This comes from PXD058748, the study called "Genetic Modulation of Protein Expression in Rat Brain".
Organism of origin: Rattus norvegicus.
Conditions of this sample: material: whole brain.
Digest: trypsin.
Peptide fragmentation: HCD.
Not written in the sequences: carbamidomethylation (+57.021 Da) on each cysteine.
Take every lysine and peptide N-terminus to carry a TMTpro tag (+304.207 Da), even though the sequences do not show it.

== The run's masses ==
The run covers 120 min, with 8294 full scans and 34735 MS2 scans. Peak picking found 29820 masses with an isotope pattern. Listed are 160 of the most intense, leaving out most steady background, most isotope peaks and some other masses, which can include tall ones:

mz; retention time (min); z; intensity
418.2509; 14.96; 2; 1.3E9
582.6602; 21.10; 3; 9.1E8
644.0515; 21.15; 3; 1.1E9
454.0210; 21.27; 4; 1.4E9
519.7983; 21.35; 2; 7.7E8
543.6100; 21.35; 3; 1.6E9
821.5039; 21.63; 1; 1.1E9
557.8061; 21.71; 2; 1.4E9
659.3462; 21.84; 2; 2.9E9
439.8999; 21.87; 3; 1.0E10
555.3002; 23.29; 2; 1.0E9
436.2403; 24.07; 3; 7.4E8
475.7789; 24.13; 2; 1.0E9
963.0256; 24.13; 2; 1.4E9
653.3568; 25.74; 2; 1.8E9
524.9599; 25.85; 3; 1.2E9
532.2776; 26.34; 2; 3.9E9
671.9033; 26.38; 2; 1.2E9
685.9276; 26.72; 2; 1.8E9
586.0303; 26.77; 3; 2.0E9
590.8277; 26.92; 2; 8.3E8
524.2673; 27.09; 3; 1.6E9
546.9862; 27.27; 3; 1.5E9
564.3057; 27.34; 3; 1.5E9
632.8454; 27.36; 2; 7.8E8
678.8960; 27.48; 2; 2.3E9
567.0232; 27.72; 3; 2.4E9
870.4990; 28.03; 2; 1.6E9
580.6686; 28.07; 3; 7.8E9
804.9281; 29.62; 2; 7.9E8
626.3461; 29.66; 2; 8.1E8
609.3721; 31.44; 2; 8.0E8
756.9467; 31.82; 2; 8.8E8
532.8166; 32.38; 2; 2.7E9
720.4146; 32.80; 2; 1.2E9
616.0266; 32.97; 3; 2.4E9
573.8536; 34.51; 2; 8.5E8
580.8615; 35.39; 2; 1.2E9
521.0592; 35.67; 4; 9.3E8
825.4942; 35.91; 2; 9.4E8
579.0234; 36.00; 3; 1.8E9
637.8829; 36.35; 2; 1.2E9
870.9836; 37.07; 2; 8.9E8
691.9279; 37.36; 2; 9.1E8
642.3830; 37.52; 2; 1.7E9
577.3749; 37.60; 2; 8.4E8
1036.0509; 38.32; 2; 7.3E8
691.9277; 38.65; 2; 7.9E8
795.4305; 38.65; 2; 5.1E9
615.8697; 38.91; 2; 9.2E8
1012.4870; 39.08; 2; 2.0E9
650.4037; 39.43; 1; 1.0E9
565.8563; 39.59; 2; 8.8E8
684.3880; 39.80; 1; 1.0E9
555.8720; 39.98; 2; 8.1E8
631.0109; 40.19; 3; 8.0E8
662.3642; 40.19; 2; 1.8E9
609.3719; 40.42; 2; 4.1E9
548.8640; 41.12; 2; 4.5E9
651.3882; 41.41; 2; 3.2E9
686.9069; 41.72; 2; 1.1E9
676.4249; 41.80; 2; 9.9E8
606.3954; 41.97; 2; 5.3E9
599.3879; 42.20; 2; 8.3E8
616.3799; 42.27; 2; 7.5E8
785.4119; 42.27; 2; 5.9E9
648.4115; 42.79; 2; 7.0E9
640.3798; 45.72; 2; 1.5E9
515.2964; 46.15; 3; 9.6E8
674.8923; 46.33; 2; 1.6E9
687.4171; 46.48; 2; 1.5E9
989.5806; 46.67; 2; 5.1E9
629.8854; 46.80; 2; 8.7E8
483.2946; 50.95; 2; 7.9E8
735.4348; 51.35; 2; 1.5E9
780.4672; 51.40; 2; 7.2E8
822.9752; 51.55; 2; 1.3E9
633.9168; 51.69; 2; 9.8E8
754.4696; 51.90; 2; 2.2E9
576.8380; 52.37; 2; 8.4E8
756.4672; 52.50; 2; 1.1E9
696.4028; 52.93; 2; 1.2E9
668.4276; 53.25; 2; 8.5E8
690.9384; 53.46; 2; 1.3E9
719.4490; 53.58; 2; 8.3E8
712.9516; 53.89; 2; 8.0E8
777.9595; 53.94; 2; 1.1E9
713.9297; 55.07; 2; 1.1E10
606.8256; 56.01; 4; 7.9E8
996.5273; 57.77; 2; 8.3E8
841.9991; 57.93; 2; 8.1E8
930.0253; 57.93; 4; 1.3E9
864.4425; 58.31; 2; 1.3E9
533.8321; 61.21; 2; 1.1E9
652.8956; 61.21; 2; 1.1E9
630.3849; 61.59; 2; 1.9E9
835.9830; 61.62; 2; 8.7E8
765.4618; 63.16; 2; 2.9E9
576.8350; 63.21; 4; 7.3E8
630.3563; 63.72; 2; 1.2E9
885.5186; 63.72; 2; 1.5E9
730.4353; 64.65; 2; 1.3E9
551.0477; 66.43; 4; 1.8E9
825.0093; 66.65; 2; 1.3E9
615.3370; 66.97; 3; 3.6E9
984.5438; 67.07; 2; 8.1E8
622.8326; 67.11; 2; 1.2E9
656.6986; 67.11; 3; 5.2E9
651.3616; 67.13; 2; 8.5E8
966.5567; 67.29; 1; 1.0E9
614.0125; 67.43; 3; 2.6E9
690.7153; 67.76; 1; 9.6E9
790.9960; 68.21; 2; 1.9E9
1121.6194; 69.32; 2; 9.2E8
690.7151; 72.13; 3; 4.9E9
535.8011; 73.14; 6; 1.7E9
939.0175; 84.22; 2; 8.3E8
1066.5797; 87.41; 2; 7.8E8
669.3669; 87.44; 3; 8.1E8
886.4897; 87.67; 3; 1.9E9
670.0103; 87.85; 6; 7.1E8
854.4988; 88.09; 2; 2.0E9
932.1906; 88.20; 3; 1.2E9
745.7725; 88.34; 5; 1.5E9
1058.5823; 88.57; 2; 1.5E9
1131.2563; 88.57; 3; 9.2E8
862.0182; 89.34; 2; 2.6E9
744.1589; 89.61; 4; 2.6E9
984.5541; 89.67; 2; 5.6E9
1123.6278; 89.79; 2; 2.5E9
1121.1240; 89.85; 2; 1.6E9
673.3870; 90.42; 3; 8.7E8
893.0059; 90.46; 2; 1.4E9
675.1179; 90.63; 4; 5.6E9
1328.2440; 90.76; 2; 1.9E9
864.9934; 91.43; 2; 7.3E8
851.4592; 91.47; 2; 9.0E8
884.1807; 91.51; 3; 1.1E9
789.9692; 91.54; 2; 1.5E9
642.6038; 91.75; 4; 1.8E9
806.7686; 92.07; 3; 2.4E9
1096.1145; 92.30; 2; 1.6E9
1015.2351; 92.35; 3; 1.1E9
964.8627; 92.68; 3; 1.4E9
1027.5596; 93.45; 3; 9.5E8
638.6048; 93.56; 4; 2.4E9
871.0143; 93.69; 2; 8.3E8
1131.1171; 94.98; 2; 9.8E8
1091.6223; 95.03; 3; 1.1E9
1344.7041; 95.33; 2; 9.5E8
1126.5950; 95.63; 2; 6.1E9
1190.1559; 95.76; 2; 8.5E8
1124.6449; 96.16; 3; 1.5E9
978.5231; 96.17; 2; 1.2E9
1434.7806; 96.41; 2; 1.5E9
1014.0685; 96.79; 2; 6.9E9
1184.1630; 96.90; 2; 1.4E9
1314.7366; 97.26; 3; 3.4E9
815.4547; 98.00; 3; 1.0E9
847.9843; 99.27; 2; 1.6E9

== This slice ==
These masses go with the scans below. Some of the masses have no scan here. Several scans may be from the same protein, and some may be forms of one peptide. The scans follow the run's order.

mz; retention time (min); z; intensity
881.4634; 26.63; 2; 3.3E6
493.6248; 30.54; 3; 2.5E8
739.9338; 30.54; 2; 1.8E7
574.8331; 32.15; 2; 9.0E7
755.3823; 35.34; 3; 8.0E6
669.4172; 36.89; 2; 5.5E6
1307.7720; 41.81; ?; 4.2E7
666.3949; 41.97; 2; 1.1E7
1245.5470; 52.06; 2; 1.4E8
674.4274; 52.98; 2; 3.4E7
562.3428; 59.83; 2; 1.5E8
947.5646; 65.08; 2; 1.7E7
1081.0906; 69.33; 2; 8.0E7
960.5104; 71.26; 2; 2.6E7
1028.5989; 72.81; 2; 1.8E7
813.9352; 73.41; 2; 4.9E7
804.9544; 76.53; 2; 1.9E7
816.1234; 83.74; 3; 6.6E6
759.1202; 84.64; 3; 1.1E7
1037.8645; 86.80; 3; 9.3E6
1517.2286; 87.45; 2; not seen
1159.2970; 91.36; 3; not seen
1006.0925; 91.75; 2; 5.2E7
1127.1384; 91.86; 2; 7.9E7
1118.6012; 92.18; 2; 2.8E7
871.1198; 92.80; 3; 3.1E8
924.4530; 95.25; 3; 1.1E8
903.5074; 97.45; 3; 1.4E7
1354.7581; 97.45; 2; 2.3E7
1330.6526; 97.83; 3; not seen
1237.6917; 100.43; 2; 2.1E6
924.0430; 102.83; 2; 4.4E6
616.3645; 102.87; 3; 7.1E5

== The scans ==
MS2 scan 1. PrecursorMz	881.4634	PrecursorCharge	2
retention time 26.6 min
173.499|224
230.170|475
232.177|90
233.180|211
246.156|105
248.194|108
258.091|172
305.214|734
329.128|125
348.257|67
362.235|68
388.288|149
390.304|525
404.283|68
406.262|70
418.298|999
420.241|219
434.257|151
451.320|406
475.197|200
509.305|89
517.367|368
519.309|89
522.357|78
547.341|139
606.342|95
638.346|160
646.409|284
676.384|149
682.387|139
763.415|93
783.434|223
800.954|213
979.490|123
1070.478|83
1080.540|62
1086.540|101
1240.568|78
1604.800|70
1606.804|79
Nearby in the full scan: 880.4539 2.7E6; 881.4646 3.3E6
Assignments:
y1	451.320
y2	522.357
y3	682.387
y4	783.434
y7	1086.540
b1	418.298
b2	547.341
b3	676.384
b4	763.415
b6	979.490
b7	1080.540
b8	1240.568
a1	390.304
tag ion	305.214
ID: IEESSETCAK (99%)
Source protein: Tyrosine-protein kinase Fer (Fer, P09760)

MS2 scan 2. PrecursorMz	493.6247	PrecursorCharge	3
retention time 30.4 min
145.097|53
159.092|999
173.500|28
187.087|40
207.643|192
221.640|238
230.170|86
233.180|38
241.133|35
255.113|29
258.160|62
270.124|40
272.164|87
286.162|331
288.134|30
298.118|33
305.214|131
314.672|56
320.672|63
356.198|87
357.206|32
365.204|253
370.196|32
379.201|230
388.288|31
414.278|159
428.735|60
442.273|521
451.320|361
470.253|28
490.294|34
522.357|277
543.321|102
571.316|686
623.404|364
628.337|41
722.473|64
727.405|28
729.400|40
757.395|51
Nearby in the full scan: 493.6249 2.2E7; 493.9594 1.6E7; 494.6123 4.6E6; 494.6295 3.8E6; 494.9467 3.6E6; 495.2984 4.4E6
Assignments:
y1	451.320
y2	522.357
y3	623.404
y4	722.473
b1	442.273
b1++	221.640
b2	571.316
b2++	286.162
b3	757.395
b3++	379.201
b4++	428.735
b3-H2O++	370.196
b5-H2O++	470.253
a1	414.278
a2	543.321
a3	729.400
Imm-W	159.092
tag ion	305.214
ID: HEWVTAK (99%)
Source protein: Glycine cleavage system H protein, mitochondrial (Gcsh, Q5I0P2)

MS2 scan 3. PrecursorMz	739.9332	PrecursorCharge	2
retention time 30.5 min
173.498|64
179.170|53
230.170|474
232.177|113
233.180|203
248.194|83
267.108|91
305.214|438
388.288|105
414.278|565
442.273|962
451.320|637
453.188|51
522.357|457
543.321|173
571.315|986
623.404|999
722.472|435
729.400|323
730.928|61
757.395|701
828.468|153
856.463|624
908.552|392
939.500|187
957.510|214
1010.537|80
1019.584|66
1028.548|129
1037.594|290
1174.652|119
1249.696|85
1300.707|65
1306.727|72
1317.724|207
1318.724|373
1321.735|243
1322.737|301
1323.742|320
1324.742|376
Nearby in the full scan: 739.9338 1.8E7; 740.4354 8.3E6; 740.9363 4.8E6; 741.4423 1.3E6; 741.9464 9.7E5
The same neutral mass as scan 2, in a different charge state and at about the same time. Shared peaks include that scan's b1, b2, b3, y1, y2, y3 and y4.
Assignments:
y1	451.320
y2	522.357
y3	623.404
y4	722.472
y5	908.552
y6	1037.594
b1	442.273
b2	571.315
b3	757.395
b4	856.463
b5	957.510
b6	1028.548
y6-H2O	1019.584
b5-H2O	939.500
b6-H2O	1010.537
a1	414.278
a2	543.321
a3	729.400
a4	828.468
p-H2O++	730.928
tag ion	305.214
ID: HEWVTAK (99%)
Source protein: Glycine cleavage system H protein, mitochondrial (Gcsh, Q5I0P2)

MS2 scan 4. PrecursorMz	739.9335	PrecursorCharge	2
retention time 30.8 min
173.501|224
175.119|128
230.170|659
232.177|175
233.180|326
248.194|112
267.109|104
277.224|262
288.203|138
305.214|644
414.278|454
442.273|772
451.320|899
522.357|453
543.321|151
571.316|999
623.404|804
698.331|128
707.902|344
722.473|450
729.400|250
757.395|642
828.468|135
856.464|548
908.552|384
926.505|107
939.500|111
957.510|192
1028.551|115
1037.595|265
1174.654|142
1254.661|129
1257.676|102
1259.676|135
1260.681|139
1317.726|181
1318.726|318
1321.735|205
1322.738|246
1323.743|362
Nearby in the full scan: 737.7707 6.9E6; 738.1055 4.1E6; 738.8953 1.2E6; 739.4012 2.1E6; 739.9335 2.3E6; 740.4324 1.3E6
Same neutral mass as scan 2, in a different charge state and at about the same time. Recurring here: that scan's b1, b2, b3, y1, y2, y3 and y4.
Assignments:
y1	451.320
y2	522.357
y3	623.404
y4	722.473
y5	908.552
y6	1037.595
b1	442.273
b2	571.316
b3	757.395
b4	856.464
b5	957.510
b6	1028.551
b5-H2O	939.500
a1	414.278
a2	543.321
a3	729.400
a4	828.468
tag ion	305.214
ID: HEWVTAK (99%)
Source protein: Glycine cleavage system H protein, mitochondrial (Gcsh, Q5I0P2)

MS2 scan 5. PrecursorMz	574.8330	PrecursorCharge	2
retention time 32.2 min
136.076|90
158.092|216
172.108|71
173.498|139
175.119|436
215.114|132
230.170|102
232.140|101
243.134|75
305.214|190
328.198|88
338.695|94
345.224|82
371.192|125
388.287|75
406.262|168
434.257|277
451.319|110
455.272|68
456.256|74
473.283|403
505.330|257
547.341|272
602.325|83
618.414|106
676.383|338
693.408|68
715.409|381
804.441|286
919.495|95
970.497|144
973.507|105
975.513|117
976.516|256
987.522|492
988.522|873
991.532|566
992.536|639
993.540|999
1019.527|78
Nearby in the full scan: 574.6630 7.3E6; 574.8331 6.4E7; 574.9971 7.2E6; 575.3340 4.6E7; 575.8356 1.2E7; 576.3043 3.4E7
Assignments:
y1	175.119
y2	232.140
y3	345.224
y4	473.283
y5	602.325
y6	715.409
b1	434.257
b2	547.341
b3	676.383
b4	804.441
y1-NH3	158.092
y2-NH3	215.114
y3-NH3	328.198
y4-H2O	455.272
y4-NH3	456.256
a1	406.262
int(LEQ)	371.192
tag ion	305.214
ID: ELEQLGR (99%)
Source protein: Plectin (Plec, P30427)

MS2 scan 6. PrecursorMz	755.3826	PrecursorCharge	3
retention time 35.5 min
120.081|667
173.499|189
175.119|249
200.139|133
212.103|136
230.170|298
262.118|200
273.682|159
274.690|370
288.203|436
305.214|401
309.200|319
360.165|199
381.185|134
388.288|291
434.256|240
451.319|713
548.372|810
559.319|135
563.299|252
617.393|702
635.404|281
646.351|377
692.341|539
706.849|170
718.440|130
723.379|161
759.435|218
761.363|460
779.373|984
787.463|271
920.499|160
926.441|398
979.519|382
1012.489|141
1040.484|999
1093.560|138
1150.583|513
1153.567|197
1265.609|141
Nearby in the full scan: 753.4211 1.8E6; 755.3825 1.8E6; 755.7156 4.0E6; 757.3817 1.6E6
Assignments:
y1	451.319
y2	548.372
y2++	274.690
y3	635.404
b1	434.256
b2	563.299
b3	692.341
b4	779.373
b5	926.441
b6	1040.484
b7	1153.567
y3-H2O	617.393
y3-H2O++	309.200
y4-CH4SO	718.440
y7-H2O	1093.560
b4-H2O	761.363
a6	1012.489
int(FN)	262.118
Imm-F	120.081
tag ion	305.214
ID: EEESFNIQNSM[+15.9949]SPK (99%)
Source protein: Chondroitin sulfate proteoglycan 5 (Cspg5, Q9ERQ6)

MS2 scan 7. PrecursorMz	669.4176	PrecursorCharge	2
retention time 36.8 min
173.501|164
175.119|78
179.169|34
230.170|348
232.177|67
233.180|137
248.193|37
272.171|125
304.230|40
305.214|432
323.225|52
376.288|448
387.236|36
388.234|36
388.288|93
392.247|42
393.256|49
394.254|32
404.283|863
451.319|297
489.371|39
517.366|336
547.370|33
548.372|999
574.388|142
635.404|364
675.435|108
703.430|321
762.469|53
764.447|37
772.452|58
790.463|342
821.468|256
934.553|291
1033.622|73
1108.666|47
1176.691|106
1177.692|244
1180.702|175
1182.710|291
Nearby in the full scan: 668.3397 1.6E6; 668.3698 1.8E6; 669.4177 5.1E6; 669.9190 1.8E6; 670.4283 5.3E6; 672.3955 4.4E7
Assignments:
y1	451.319
y2	548.372
y3	635.404
y4	764.447
y5	821.468
y6	934.553
b1	404.283
b2	517.366
b3	574.388
b4	703.430
b5	790.463
b5-H2O	772.452
a1	376.288
a2	489.371
a4	675.435
a5	762.469
tag ion	305.214
ID: VLGESPK (99%)
Source protein: Agrin (Agrn, P25304)

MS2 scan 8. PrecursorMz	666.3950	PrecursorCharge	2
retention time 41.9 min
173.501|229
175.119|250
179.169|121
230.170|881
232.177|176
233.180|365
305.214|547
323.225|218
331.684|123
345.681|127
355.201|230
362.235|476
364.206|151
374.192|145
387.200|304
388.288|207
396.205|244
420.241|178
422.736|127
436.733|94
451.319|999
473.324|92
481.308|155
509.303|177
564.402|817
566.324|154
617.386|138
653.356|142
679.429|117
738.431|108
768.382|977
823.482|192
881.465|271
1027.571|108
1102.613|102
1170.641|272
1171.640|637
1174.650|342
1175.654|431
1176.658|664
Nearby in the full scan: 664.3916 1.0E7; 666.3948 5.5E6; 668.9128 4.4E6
Assignments:
y1	451.319
y2	564.402
y3	679.429
y5	823.482
b1	362.235
b2	509.303
b3	566.324
b4	653.356
b5	768.382
b6	881.465
a2	481.308
tag ion	305.214
ID: GFGSDLK (99%)
Source protein: Tyrosine-protein kinase Fer (Fer, P09760)

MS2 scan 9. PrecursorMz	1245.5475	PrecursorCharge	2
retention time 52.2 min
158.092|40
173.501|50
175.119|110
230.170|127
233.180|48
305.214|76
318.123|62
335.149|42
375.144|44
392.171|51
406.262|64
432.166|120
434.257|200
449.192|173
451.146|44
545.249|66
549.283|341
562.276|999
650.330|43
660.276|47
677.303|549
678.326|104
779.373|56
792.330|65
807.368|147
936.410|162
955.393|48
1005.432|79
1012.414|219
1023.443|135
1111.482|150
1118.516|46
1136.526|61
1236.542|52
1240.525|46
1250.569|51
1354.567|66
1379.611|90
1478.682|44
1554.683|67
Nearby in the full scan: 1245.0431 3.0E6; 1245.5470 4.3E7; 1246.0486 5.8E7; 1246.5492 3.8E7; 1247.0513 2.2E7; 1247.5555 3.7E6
Assignments:
y1	175.119
y2	335.149
y3	392.171
y4	449.192
y5	562.276
y6	677.303
y7	792.330
y8	955.393
y9	1012.414
y10	1111.482
y11	1240.525
y12	1354.567
y14	1554.683
b1	434.257
b2	549.283
b3	678.326
b4	807.368
b5	936.410
b6	1023.443
b7	1136.526
b8	1250.569
b9	1379.611
b10	1478.682
y1-NH3	158.092
y2-NH3	318.123
y3-NH3	375.144
y4-NH3	432.166
y5-NH3	545.249
y6-NH3	660.276
b6-H2O	1005.432
b7-H2O	1118.516
a1	406.262
a3	650.330
a4	779.373
p-H2O++	1236.542
int(GYDD)	451.146
tag ion	305.214
ID: EDEEESLNEVGYDDIGGCR (99%)
Source protein: Transitional endoplasmic reticulum ATPase (Vcp, P46462)

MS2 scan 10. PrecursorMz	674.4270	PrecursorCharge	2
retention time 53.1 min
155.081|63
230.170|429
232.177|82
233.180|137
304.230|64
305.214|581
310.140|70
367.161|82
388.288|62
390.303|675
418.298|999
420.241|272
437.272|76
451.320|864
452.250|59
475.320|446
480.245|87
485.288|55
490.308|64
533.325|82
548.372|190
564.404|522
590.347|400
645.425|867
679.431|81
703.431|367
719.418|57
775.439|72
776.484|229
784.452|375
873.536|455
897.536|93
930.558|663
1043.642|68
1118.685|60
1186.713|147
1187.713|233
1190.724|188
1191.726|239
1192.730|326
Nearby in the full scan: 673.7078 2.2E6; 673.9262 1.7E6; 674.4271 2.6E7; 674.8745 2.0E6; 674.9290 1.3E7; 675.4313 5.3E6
Assignments:
y1	451.320
y2	548.372
y3	645.425
b1	420.241
b2	533.325
b3	590.347
b4	703.431
b6	897.536
tag ion	305.214
ID: DLGLPPK (99%)
Source protein: Large ribosomal subunit protein uL3m (Mrpl3, P18665)

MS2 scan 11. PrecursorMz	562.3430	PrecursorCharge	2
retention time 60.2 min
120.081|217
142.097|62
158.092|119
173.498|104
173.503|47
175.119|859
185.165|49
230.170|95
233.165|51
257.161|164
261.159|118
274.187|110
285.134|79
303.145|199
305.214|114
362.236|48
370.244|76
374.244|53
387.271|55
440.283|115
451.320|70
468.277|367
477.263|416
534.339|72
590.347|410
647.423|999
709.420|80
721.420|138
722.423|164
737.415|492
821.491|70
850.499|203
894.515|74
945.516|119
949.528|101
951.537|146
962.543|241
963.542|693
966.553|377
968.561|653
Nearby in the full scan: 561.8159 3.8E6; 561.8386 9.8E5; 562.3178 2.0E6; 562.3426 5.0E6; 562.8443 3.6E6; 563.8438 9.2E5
Assignments:
y1	175.119
y2	274.187
y3	387.271
y4	534.339
y5	647.423
b1	362.236
b2	477.263
b3	590.347
b4	737.415
b5	850.499
y1-NH3	158.092
y2-NH3	257.161
y3-NH3	370.244
a4	709.420
int(IF-CO)	233.165
int(IF)	261.159
int(IFL)	374.244
Imm-F	120.081
tag ion	305.214
ID: GDIFLVR (55%); alternatively GDLFLVR (45%)
These differ only by I and L, which have the same mass.
Source protein: Transitional endoplasmic reticulum ATPase (Vcp, P46462)

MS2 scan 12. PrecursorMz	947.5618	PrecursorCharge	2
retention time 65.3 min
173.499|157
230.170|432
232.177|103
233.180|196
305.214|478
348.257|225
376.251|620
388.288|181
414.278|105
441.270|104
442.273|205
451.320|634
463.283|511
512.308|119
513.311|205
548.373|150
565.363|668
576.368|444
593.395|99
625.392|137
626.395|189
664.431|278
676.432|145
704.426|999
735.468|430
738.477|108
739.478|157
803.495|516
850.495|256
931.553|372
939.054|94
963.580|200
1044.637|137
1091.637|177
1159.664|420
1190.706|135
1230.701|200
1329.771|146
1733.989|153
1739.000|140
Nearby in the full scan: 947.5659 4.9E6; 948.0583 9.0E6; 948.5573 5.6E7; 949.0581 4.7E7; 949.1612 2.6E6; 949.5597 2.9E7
Assignments:
y1	451.320
y2	565.363
y3	664.431
y4	735.468
y5	850.495
y6	963.580
y7	1091.637
y8	1190.706
b1	376.251
b2	463.283
b3	576.368
b4	704.426
b5	803.495
b6	931.553
b7	1044.637
b8	1159.664
b9	1230.701
b10	1329.771
a1	348.257
a3	548.373
a4	676.432
p-NH3++	939.054
tag ion	305.214
ID: ASLQVQLDAVNK (99%)
Source protein: Tripartite motif-containing protein 2 (Trim2, D3ZQG6)

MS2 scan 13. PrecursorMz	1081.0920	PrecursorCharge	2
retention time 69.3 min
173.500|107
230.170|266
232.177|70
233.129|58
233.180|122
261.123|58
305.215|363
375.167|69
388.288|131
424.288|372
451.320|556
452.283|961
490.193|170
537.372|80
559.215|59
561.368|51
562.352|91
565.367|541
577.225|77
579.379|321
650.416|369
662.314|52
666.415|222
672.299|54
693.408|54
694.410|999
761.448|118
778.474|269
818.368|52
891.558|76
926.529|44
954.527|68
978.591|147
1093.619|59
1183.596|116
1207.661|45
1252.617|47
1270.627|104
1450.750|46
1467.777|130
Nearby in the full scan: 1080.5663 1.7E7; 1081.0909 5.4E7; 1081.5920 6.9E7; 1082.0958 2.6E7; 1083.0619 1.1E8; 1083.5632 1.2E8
Assignments:
y1	451.320
y2	579.379
y3	650.416
y4	778.474
y5	891.558
y6	978.591
y7	1093.619
y8	1207.661
y10	1467.777
b1	452.283
b2	565.367
b3	694.410
b5	954.527
b7	1183.596
b8	1270.627
y2-H2O	561.368
y2-NH3	562.352
y4-NH3	761.448
y10-NH3	1450.750
b8-H2O	1252.617
a1	424.288
a2	537.372
a3	666.415
a5	926.529
int(PY-CO)	233.129
int(PY)	261.123
int(PYN)	375.167
int(PYND)	490.193
int(PYNDS)	577.225
tag ion	305.215
ID: FLEPYNDSIQAQK (99%)
Source protein: Sodium/potassium-transporting ATPase subunit beta-2 (Atp1b2, P13638)

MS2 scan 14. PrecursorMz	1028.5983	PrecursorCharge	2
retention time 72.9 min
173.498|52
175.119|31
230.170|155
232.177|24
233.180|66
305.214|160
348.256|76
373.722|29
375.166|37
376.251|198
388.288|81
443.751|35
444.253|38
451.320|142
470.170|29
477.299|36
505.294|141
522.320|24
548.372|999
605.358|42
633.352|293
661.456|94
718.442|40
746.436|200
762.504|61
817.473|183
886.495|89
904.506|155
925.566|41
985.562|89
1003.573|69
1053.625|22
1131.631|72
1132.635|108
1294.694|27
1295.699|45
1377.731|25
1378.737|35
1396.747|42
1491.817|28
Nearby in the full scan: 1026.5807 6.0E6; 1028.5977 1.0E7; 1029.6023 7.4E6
Assignments:
y1	451.320
y2	548.372
y3	661.456
y4	762.504
y5	925.566
y6	1053.625
b1	376.251
b2	505.294
b3	633.352
b4	746.436
b5	817.473
b6	904.506
b7	1003.573
b8	1131.631
b9	1294.694
b6-H2O	886.495
b7-H2O	985.562
b10-H2O	1377.731
a1	348.256
a2	477.299
a3	605.358
a4	718.442
tag ion	305.214
b10-H2O M+1	1378.737
ID: AEQLASVQYTLPK (99%)
Source protein: Tight junction protein ZO-1 (Tjp1, A0A0G2K2P5)

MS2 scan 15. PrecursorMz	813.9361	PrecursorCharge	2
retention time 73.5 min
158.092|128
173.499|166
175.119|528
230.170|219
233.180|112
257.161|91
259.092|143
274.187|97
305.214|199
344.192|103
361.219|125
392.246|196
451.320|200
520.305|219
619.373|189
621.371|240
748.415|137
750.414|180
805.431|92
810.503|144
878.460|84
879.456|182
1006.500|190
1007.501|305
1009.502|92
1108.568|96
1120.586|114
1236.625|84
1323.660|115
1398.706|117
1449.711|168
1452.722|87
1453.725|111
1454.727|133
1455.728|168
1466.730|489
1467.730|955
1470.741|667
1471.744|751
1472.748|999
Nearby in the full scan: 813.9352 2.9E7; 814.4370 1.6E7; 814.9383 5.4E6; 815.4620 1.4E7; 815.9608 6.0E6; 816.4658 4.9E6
Assignments:
y1	175.119
y2	274.187
y3	361.219
y5	621.371
y6	750.414
y7	879.456
b1	392.246
b2	520.305
b3	619.373
b4	748.415
b6	1006.500
y1-NH3	158.092
y2-NH3	257.161
y3-NH3	344.192
tag ion	305.214
ID: SQVEEELFSVR (99%)
Source protein: Plectin (Plec, P30427)

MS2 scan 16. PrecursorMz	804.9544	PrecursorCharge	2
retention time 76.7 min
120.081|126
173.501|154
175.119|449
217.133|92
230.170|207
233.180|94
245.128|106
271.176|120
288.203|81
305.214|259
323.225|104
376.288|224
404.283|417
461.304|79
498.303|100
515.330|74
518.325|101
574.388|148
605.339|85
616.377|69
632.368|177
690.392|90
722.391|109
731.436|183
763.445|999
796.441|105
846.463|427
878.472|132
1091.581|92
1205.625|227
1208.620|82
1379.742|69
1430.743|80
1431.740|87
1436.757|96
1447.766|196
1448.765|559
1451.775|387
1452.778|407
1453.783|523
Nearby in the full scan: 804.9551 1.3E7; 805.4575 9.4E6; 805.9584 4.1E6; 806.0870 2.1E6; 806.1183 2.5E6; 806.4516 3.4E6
Assignments:
y1	175.119
y2	288.203
y4	515.330
y5	616.377
y6	763.445
y7	878.472
y9	1091.581
y10	1205.625
b1	404.283
b2	518.325
b3	632.368
b4	731.436
b5	846.463
b8	1208.620
y2-NH3	271.176
y4-NH3	498.303
a1	376.288
p-NH3++	796.441
Imm-F	120.081
tag ion	305.214
ID: VNNVDFTNIIR (99%)
Source protein: Tight junction protein ZO-1 (Tjp1, A0A0G2K2P5)

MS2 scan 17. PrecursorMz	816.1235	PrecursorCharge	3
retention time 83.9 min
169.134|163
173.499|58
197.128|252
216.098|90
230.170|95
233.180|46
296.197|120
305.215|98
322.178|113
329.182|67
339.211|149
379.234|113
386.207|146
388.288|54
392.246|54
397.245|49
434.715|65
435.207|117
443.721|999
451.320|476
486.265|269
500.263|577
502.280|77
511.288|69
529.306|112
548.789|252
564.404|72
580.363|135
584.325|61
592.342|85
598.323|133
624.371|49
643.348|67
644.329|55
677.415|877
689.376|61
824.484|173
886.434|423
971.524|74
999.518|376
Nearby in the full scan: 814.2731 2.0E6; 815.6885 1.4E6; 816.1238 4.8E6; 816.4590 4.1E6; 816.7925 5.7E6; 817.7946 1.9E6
Assignments:
y1	451.320
y2	580.363
y3	677.415
y3++	339.211
y4	824.484
b1	392.246
b2	529.306
b3	643.348
b3++	322.178
b4++	386.207
b5	886.434
b5++	443.721
b6	999.518
b6++	500.263
b7++	548.789
b8++	598.323
b5-H2O++	434.715
b5-NH3++	435.207
b10-H2O++	689.376
a6	971.524
int(PV-CO)	169.134
int(PV)	197.128
int(TN)	216.098
int(PVV)	296.197
int(TNL)	329.182
int(PVVT)	397.245
int(PVVTN)	511.288
int(PVVTNL)	624.371
tag ion	305.215
ID: SHNQDIPVVTNLFPEK (99%)
Source protein: Sodium-dependent multivitamin transporter (Slc5a6, O70247)

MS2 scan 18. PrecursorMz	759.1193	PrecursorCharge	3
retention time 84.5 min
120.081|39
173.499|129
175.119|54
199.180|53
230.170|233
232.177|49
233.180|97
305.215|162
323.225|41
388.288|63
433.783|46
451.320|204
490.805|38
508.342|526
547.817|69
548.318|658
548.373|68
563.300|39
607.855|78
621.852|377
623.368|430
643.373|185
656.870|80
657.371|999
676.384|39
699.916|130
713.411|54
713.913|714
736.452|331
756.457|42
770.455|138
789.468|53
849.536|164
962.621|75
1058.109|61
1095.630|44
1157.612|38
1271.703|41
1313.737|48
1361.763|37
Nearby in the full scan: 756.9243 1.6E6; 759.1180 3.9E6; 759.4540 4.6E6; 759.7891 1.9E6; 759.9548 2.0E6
Assignments:
y1	451.320
y2	508.342
y3	623.368
y4	736.452
y5	849.536
y6	962.621
b2++	433.783
b3++	490.805
b4	1095.630
b4++	548.318
b5++	621.852
b6	1313.737
b6++	657.371
b7++	713.913
b8++	770.455
Imm-F	120.081
tag ion	305.215
ID: KENDFALIIDGK (99%)
Source protein: Phospholipid-transporting ATPase (Atp8a1, A6JDA0)

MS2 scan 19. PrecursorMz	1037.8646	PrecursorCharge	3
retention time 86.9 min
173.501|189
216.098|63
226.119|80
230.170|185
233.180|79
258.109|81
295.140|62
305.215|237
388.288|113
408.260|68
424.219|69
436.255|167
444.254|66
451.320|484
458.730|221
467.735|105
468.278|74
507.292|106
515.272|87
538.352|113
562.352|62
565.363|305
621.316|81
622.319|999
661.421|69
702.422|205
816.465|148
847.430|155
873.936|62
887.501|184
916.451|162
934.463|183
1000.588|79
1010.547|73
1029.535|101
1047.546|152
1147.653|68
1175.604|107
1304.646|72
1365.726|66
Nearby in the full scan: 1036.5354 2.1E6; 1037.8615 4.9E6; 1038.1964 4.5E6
Assignments:
y1	451.320
y2	565.363
y3	702.422
y4	816.465
y5	887.501
y5++	444.254
y6	1000.588
y7	1147.653
y9	1365.726
b1	436.255
b2	507.292
b3	622.319
b5	847.430
b6	934.463
b7	1047.546
b8	1175.604
b9	1304.646
b6-H2O	916.451
b7-H2O	1029.535
a1	408.260
int(QS)	216.098
int(PQ)	226.119
int(QE)	258.109
tag ion	305.215
ID: MADPQSIQESQNLSMFLANHNK (99%)
Source protein: a variant or close relative of Cytoplasmic FMR1-interacting protein (Cyfip2, A0A0G2JT63)

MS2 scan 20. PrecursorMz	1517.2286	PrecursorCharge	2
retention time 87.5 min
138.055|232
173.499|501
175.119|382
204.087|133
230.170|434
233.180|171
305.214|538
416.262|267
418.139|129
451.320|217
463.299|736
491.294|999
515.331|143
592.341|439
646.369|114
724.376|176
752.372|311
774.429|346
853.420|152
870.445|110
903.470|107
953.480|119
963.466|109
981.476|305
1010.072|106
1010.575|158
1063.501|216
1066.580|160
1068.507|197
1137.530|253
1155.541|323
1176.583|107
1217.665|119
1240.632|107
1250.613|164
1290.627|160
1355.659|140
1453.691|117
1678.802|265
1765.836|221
Assignments:
y1	175.119
y3	416.262
y4	515.331
y5	646.369
y6	774.429
y7	903.470
y8	1063.501
y9	1176.583
y10	1290.627
y11	1453.691
y13	1678.802
y14	1765.836
b1	491.294
b2	592.341
b3	752.372
b4	853.420
b5	981.476
b6	1068.507
b7	1155.541
b9	1355.659
b5-H2O	963.466
b7-H2O	1137.530
b8-H2O	1250.613
a1	463.299
a3	724.376
a5	953.480
int(CEQ)	418.139
tag ion	305.214
ID: WTCTQSSISPQYNICEQMVQIR (99%)
Source protein: Cytoplasmic FMR1-interacting protein (Cyfip2, A0A0G2JT63)

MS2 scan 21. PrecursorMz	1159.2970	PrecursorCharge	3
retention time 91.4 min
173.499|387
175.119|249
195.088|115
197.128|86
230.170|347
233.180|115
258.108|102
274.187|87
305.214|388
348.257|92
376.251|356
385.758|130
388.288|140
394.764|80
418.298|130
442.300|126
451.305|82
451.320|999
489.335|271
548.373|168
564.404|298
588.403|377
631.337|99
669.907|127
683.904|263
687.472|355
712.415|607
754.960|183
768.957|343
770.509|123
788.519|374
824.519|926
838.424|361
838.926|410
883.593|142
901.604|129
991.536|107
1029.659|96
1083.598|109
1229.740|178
Assignments:
y1	451.320
y2	564.404
y4	824.519
y7	1083.598
b1	376.251
b2	489.335
b3	588.403
b4	687.472
b5	788.519
b6	901.604
b7	1029.659
b9	1229.740
b10++	683.904
b11++	712.415
b12++	768.957
b5-H2O	770.509
b6-H2O	883.593
a1	348.257
int(HG)	195.088
int(PV)	197.128
int(QE)	258.108
tag ion	305.214
ID: ALVVTIQEAHGLPVMDGQTQGSDPYIK (99%)
Source protein: Synaptotagmin-11 (Syt11, O08835)

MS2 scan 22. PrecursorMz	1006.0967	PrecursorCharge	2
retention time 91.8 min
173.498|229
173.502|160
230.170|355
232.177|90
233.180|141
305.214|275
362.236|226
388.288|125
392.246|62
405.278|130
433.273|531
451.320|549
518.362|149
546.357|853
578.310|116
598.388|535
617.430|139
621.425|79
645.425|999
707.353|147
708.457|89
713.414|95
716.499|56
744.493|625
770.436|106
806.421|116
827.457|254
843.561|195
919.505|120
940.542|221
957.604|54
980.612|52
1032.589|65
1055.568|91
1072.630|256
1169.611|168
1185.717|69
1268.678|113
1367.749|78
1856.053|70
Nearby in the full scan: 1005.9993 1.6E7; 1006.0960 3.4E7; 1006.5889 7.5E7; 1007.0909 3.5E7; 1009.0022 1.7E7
Assignments:
y1	451.320
y3	621.425
y4	708.457
b1	392.246
b3	578.310
b4	707.353
b5	806.421
b6	919.505
b7	1032.589
tag ion	305.214
ID: SADEVLITGISGLK (99%)
Source protein: Sorting nexin (Snx32, F1LU14)

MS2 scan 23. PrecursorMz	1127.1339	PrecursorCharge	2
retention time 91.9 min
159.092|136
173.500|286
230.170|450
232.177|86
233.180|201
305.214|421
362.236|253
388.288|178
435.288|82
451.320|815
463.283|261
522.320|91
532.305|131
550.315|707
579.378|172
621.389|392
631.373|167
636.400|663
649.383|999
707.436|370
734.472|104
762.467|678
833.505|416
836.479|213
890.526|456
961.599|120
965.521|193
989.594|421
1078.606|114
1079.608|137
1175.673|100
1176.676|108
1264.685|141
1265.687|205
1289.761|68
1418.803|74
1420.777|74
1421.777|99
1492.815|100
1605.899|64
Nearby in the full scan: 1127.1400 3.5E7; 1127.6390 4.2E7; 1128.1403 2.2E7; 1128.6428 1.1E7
Assignments:
y1	451.320
y2	579.378
y3	636.400
y4	707.436
y5	836.479
y6	965.521
y7	1078.606
y8	1264.685
y10	1420.777
b1	362.236
b2	463.283
b3	550.315
b4	649.383
b5	762.467
b6	833.505
b7	890.526
b8	989.594
b9	1175.673
b3-H2O	532.305
b4-H2O	631.373
a2	435.288
a3	522.320
a4	621.389
a5	734.472
a8	961.599
Imm-W	159.092
tag ion	305.214
y7 M+1	1079.608
b9 M+1	1176.676
y8 M+1	1265.687
y10 M+1	1421.777
ID: GTSVIAGVWLEEAGQK (99%)
Source protein: Plectin (Plec, P30427)

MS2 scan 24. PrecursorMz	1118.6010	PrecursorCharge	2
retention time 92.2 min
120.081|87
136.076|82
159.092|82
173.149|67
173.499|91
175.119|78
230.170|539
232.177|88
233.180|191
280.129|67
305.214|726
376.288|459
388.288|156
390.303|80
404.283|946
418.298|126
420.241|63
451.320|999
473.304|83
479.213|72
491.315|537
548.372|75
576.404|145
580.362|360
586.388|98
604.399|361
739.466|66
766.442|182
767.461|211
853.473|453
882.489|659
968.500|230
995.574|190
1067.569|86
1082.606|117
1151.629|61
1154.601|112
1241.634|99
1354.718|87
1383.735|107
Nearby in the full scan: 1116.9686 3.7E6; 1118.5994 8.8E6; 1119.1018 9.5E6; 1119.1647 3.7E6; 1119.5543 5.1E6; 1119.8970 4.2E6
Assignments:
y1	451.320
y2	580.362
y3	766.442
y4	853.473
y5	968.500
y6	1067.569
y7	1154.601
y8	1241.634
y9	1354.718
b1	404.283
b2	491.315
b3	604.399
b4	767.461
b5	882.489
b6	995.574
b7	1082.606
b10	1383.735
b2-H2O	473.304
b3-H2O	586.388
b8-H2O	1151.629
a1	376.288
a3	576.404
a4	739.466
int(SLYD)	479.213
Imm-Y	136.076
Imm-W	159.092
tag ion	305.214
ID: VSLYDLSSVDSWEK (99%)
Source protein: Transient receptor potential cation channel subfamily V member 2 (Trpv2, Q9WUD2)

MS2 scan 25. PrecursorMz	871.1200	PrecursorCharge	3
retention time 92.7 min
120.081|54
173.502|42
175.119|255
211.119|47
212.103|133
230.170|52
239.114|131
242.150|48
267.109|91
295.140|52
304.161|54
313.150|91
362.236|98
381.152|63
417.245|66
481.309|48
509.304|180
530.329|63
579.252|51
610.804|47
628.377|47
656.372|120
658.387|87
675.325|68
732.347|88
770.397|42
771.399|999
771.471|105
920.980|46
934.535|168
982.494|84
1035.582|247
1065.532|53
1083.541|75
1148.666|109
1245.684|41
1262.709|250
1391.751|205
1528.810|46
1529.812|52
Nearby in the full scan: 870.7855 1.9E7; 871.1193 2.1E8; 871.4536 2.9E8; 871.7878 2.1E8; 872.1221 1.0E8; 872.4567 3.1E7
Assignments:
y1	175.119
y2	304.161
y3	417.245
y4	530.329
y5	658.387
y6	771.471
y7	934.535
y8	1035.582
y9	1148.666
y10	1262.709
y11	1391.751
y12	1528.810
y15++	920.980
b1	362.236
b2	509.304
b3	656.372
b4	771.399
b6	982.494
b7	1083.541
b8++	610.804
b9++	675.325
b10++	732.347
y10-NH3	1245.684
b7-H2O	1065.532
a2	481.309
a3	628.377
int(TH-CO)	211.119
int(PN)	212.103
int(TH)	239.114
int(LQ)	242.150
int(HE)	267.109
int(PNT-H2O)	295.140
int(PNT)	313.150
int(HEN)	381.152
int(PNTHE)	579.252
Imm-F	120.081
y12 M+1	1529.812
ID: GFFDPNTHENLTYLQLLER (99%)
Source protein: Plectin (Plec, P30427)

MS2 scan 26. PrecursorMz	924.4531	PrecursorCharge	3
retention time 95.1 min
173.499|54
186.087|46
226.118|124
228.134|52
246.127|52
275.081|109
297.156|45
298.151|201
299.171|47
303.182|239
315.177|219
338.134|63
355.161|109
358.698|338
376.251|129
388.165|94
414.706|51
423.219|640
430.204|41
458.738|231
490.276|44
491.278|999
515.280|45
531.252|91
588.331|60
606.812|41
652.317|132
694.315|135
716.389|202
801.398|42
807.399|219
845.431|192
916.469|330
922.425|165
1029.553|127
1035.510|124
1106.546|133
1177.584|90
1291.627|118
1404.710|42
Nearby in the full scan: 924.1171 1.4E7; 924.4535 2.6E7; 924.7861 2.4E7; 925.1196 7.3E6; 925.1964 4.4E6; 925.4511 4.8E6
Assignments:
b1	376.251
b2	491.278
b3	588.331
b4	716.389
b5	845.431
b6	916.469
b7	1029.553
y3-CH4SO	315.177
y4-CH4SO	430.204
y5-CH4SO	531.252
y6-CH4SO	694.315
y7-CH4SO	807.399
y8-CH4SO	922.425
y9-CH4SO	1035.510
y10-CH4SO	1106.546
y11-CH4SO	1177.584
y12-CH4SO	1291.627
y13-CH4SO	1404.710
int(AIN)	299.171
int(PQE)	355.161
int(INC)	388.165
ID: ADPQEAINCLNAAIDIYTDM[+15.9949]GR (90%)
Source protein: Beta-soluble NSF attachment protein (Napb, P85969)

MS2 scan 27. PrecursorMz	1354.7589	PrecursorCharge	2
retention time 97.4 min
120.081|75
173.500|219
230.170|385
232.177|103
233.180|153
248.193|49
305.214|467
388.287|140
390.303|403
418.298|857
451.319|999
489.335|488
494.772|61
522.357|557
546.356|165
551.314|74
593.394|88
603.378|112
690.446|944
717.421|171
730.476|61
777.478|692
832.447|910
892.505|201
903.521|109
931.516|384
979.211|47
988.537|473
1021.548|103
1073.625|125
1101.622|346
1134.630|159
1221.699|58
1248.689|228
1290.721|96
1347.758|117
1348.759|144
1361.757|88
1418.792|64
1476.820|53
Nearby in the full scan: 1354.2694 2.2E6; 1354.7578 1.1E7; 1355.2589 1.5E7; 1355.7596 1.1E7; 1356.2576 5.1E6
Assignments:
y1	451.319
y2	522.357
y3	593.394
y4	690.446
y5	777.478
y6	892.505
y7	1021.548
y8	1134.630
y10	1290.721
y11	1361.757
b1	418.298
b2	489.335
b3	546.356
b4	603.378
b5	717.421
b6	832.447
b7	931.516
b8	988.537
b9	1101.622
b10	1248.689
b11	1347.758
b12	1418.792
a1	390.303
a7	903.521
a9	1073.625
Imm-F	120.081
tag ion	305.214
b11 M+1	1348.759
ID: LAGGNDVGIFVAGVLEDSPAAK (99%)
Source protein: Tight junction protein ZO-1 (Tjp1, A0A0G2K2P5)

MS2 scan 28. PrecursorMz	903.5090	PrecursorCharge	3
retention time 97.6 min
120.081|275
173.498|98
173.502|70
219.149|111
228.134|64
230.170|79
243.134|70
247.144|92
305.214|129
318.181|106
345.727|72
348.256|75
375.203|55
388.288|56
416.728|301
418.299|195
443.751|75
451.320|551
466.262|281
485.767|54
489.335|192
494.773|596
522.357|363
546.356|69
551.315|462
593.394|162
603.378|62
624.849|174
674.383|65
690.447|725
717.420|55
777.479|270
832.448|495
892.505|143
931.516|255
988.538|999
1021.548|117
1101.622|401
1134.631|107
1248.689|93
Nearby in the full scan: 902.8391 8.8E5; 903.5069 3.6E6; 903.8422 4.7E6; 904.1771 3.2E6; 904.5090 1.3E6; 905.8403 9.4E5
Same neutral mass as scan 27, in a different charge state and at about the same time. Recurring here: that scan's y1, y2, y3, y4, y5, y6, y7 and y8.
Assignments:
y1	451.320
y2	522.357
y3	593.394
y4	690.447
y4++	345.727
y5	777.479
y6	892.505
y7	1021.548
y8	1134.631
b1	418.299
b2	489.335
b3	546.356
b4	603.378
b5	717.420
b6	832.448
b7	931.516
b8	988.538
b9	1101.622
b10	1248.689
int(FV-CO)	219.149
int(VAG)	228.134
int(LE)	243.134
int(FV)	247.144
int(GIF)	318.181
int(FVAG)	375.203
Imm-F	120.081
tag ion	305.214
ID: LAGGNDVGIFVAGVLEDSPAAK (99%)
Source protein: Tight junction protein ZO-1 (Tjp1, A0A0G2K2P5)

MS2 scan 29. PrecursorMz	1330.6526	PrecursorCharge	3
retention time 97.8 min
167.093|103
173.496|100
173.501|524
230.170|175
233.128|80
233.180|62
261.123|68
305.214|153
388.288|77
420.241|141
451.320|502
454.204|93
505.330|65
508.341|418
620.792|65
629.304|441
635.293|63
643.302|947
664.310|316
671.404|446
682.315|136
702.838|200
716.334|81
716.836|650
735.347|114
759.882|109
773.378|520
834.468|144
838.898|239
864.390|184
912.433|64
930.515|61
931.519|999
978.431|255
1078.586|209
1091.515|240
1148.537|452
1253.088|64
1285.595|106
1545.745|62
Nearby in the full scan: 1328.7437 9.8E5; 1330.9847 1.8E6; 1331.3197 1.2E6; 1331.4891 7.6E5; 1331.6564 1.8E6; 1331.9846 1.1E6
Assignments:
y1	451.320
y2	508.341
y3	671.404
y4	834.468
y5	931.519
y6	1078.586
b1	420.241
b3	664.310
b4	735.347
b5	864.390
b6	978.431
b7	1091.515
b8	1148.537
b9	1285.595
b9++	643.302
b10++	716.836
b11	1545.745
b11++	773.378
b12++	838.898
b13++	912.433
b20++	1253.088
int(PY-CO)	233.128
int(PY)	261.123
int(PANGN)	454.204
tag ion	305.214
ID: DEDAENLGHFIMFPANGNIDLMYFPYYGK (99%)
Source protein: Sodium/potassium-transporting ATPase subunit beta-2 (Atp1b2, P13638)

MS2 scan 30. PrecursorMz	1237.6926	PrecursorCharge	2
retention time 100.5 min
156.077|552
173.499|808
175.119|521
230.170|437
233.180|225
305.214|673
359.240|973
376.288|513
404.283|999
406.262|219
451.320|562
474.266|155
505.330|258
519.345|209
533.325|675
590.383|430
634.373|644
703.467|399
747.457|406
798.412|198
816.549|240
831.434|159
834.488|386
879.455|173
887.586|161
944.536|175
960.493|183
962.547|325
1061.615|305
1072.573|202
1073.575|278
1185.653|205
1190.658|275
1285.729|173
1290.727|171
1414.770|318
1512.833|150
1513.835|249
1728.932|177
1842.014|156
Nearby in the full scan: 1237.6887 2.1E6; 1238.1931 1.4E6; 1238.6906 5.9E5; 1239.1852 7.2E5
Assignments:
y1	175.119
y3	359.240
y4	474.266
y8	831.434
y10	1072.573
y11	1185.653
y14	1512.833
b1	404.283
b2	533.325
b3	634.373
b4	747.457
b5	834.488
b6	962.547
b7	1061.615
b8	1190.658
b6-H2O	944.536
b14-NH3	1842.014
a1	376.288
a2	505.330
tag ion	305.214
y14 M+1	1513.835
ID: VETLSQVEVILQQSAADIAR (99%)
Source protein: Laminin subunit beta-1 (Lamb1, A0A8I5ZQ25)

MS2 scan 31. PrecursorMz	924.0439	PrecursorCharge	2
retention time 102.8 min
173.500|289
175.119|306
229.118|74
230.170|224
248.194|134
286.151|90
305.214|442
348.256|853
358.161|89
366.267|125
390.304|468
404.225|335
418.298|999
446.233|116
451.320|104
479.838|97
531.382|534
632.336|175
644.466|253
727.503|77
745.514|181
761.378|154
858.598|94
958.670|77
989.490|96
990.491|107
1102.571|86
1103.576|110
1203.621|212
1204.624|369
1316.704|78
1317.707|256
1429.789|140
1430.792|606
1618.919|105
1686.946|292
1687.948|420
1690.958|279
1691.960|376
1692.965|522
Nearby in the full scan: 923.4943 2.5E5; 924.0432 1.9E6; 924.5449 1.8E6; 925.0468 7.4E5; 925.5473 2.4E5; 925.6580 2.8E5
Assignments:
y1	175.119
y3	404.225
y5	632.336
y6	761.378
y8	989.490
y9	1102.571
y10	1203.621
y11	1316.704
y12	1429.789
b1	418.298
b2	531.382
b3	644.466
b4	745.514
b5	858.598
y2-NH3	286.151
b4-H2O	727.503
a1	390.304
int(VE)	229.118
int(VEE)	358.161
tag ion	305.214
y8 M+1	990.491
y9 M+1	1103.576
ID: ILITIVEEVETQR (99%)
Source protein: Plectin (Plec, P30427)

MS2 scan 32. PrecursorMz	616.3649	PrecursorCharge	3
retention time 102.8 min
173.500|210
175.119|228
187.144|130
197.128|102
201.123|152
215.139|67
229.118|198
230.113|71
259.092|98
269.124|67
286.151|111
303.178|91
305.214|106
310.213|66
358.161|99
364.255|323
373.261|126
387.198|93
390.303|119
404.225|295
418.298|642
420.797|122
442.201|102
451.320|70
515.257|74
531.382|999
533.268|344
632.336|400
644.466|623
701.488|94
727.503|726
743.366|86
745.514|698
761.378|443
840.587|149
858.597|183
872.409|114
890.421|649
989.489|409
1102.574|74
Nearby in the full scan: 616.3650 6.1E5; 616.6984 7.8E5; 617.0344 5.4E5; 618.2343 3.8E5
The same neutral mass as scan 31, at another charge and at about the same time. The peaks in common include that scan's b4, b5, y1, y3, y5, y6, y8 and y9.
Assignments:
y1	175.119
y2	303.178
y3	404.225
y4	533.268
y5	632.336
y6	761.378
y7	890.421
y8	989.489
y9	1102.574
b1	418.298
b2	531.382
b3	644.466
b4	745.514
b5	858.597
y2-NH3	286.151
y3-NH3	387.198
y4-H2O	515.257
y6-H2O	743.366
y7-H2O	872.409
b4-H2O	727.503
b5-H2O	840.587
a1	390.303
int(IT-CO)	187.144
int(IT-H2O)	197.128
int(VE-CO)	201.123
int(IT)	215.139
int(VE)	229.118
int(TQ)	230.113
int(EE)	259.092
int(VEE)	358.161
tag ion	305.214
ID: ILITIVEEVETQR (99%)
Source protein: Plectin (Plec, P30427)

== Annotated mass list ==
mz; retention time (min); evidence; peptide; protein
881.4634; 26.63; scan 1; IEESSETCAK; Fer
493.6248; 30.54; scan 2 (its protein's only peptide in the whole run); HEWVTAK; Gcsh (rests on one peptide)
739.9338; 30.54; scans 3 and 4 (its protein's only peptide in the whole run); HEWVTAK; Gcsh (rests on one peptide)
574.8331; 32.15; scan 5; ELEQLGR; Plec
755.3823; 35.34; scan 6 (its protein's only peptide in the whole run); EEESFNIQNSM[+15.9949]SPK; Cspg5 (rests on one peptide)
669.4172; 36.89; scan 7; VLGESPK; Agrn
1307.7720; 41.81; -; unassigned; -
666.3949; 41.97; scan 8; GFGSDLK; Fer
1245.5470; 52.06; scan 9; EDEEESLNEVGYDDIGGCR; Vcp
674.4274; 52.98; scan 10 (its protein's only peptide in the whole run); DLGLPPK; Mrpl3 (rests on one peptide)
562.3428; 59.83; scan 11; GDIFLVR (I or L uncertain); Vcp
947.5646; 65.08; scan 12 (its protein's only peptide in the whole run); ASLQVQLDAVNK; Trim2 (rests on one peptide)
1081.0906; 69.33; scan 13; FLEPYNDSIQAQK; Atp1b2
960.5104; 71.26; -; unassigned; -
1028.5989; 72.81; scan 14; AEQLASVQYTLPK; Tjp1
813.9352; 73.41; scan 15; SQVEEELFSVR; Plec
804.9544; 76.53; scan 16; VNNVDFTNIIR; Tjp1
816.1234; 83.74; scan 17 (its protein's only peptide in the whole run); SHNQDIPVVTNLFPEK; Slc5a6 (rests on one peptide)
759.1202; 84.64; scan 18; KENDFALIIDGK; Atp8a1
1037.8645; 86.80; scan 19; MADPQSIQESQNLSMFLANHNK; a variant or close relative of Cyfip2
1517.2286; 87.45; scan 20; WTCTQSSISPQYNICEQMVQIR; Cyfip2
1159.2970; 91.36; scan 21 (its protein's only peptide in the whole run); ALVVTIQEAHGLPVMDGQTQGSDPYIK; Syt11 (rests on one peptide)
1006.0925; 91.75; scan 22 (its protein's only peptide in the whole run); SADEVLITGISGLK; Snx32 (rests on one peptide)
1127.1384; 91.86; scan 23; GTSVIAGVWLEEAGQK; Plec
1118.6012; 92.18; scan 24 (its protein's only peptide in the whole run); VSLYDLSSVDSWEK; Trpv2 (rests on one peptide)
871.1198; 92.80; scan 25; GFFDPNTHENLTYLQLLER; Plec
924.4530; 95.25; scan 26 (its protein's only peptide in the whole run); ADPQEAINCLNAAIDIYTDM[+15.9949]GR; Napb (rests on one peptide)
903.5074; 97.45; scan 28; LAGGNDVGIFVAGVLEDSPAAK; Tjp1
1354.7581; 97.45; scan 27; LAGGNDVGIFVAGVLEDSPAAK; Tjp1
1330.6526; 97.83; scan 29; DEDAENLGHFIMFPANGNIDLMYFPYYGK; Atp1b2
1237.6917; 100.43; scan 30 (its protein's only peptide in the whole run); VETLSQVEVILQQSAADIAR; Lamb1 (rests on one peptide)
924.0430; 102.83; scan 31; ILITIVEEVETQR; Plec
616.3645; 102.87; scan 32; ILITIVEEVETQR; Plec

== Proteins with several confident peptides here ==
- Scans 1 and 8: 2 peptides of Tyrosine-protein kinase Fer (Fer, P09760). These scans cover residues 2-8 and 337-346 of its 823 residues.
- Scans 5, 15, 23, 25, 31 and 32: 5 peptides of Plectin (Plec, P30427). These scans cover residues 1341-1347, 2364-2374, 2992-3010, 3162-3177 and 3427-3439 of its 4687 residues.
- Scans 9 and 11: 2 peptides of Transitional endoplasmic reticulum ATPase (Vcp, P46462). These scans cover residues 149-155 and 192-210 of its 806 residues.
- Scans 13 and 29: 2 peptides of Sodium/potassium-transporting ATPase subunit beta-2 (Atp1b2, P13638). These scans cover residues 113-125 and 205-233 of its 290 residues.
- Scans 14, 16, 27 and 28: 3 peptides of Tight junction protein ZO-1 (Tjp1, A0A0G2K2P5). These scans cover residues 437-458, 470-480 and 580-592 of its 1765 residues.
- Scans 19 and 20: 2 peptides of Cytoplasmic FMR1-interacting protein (Cyfip2, A0A0G2JT63) or of its close relatives.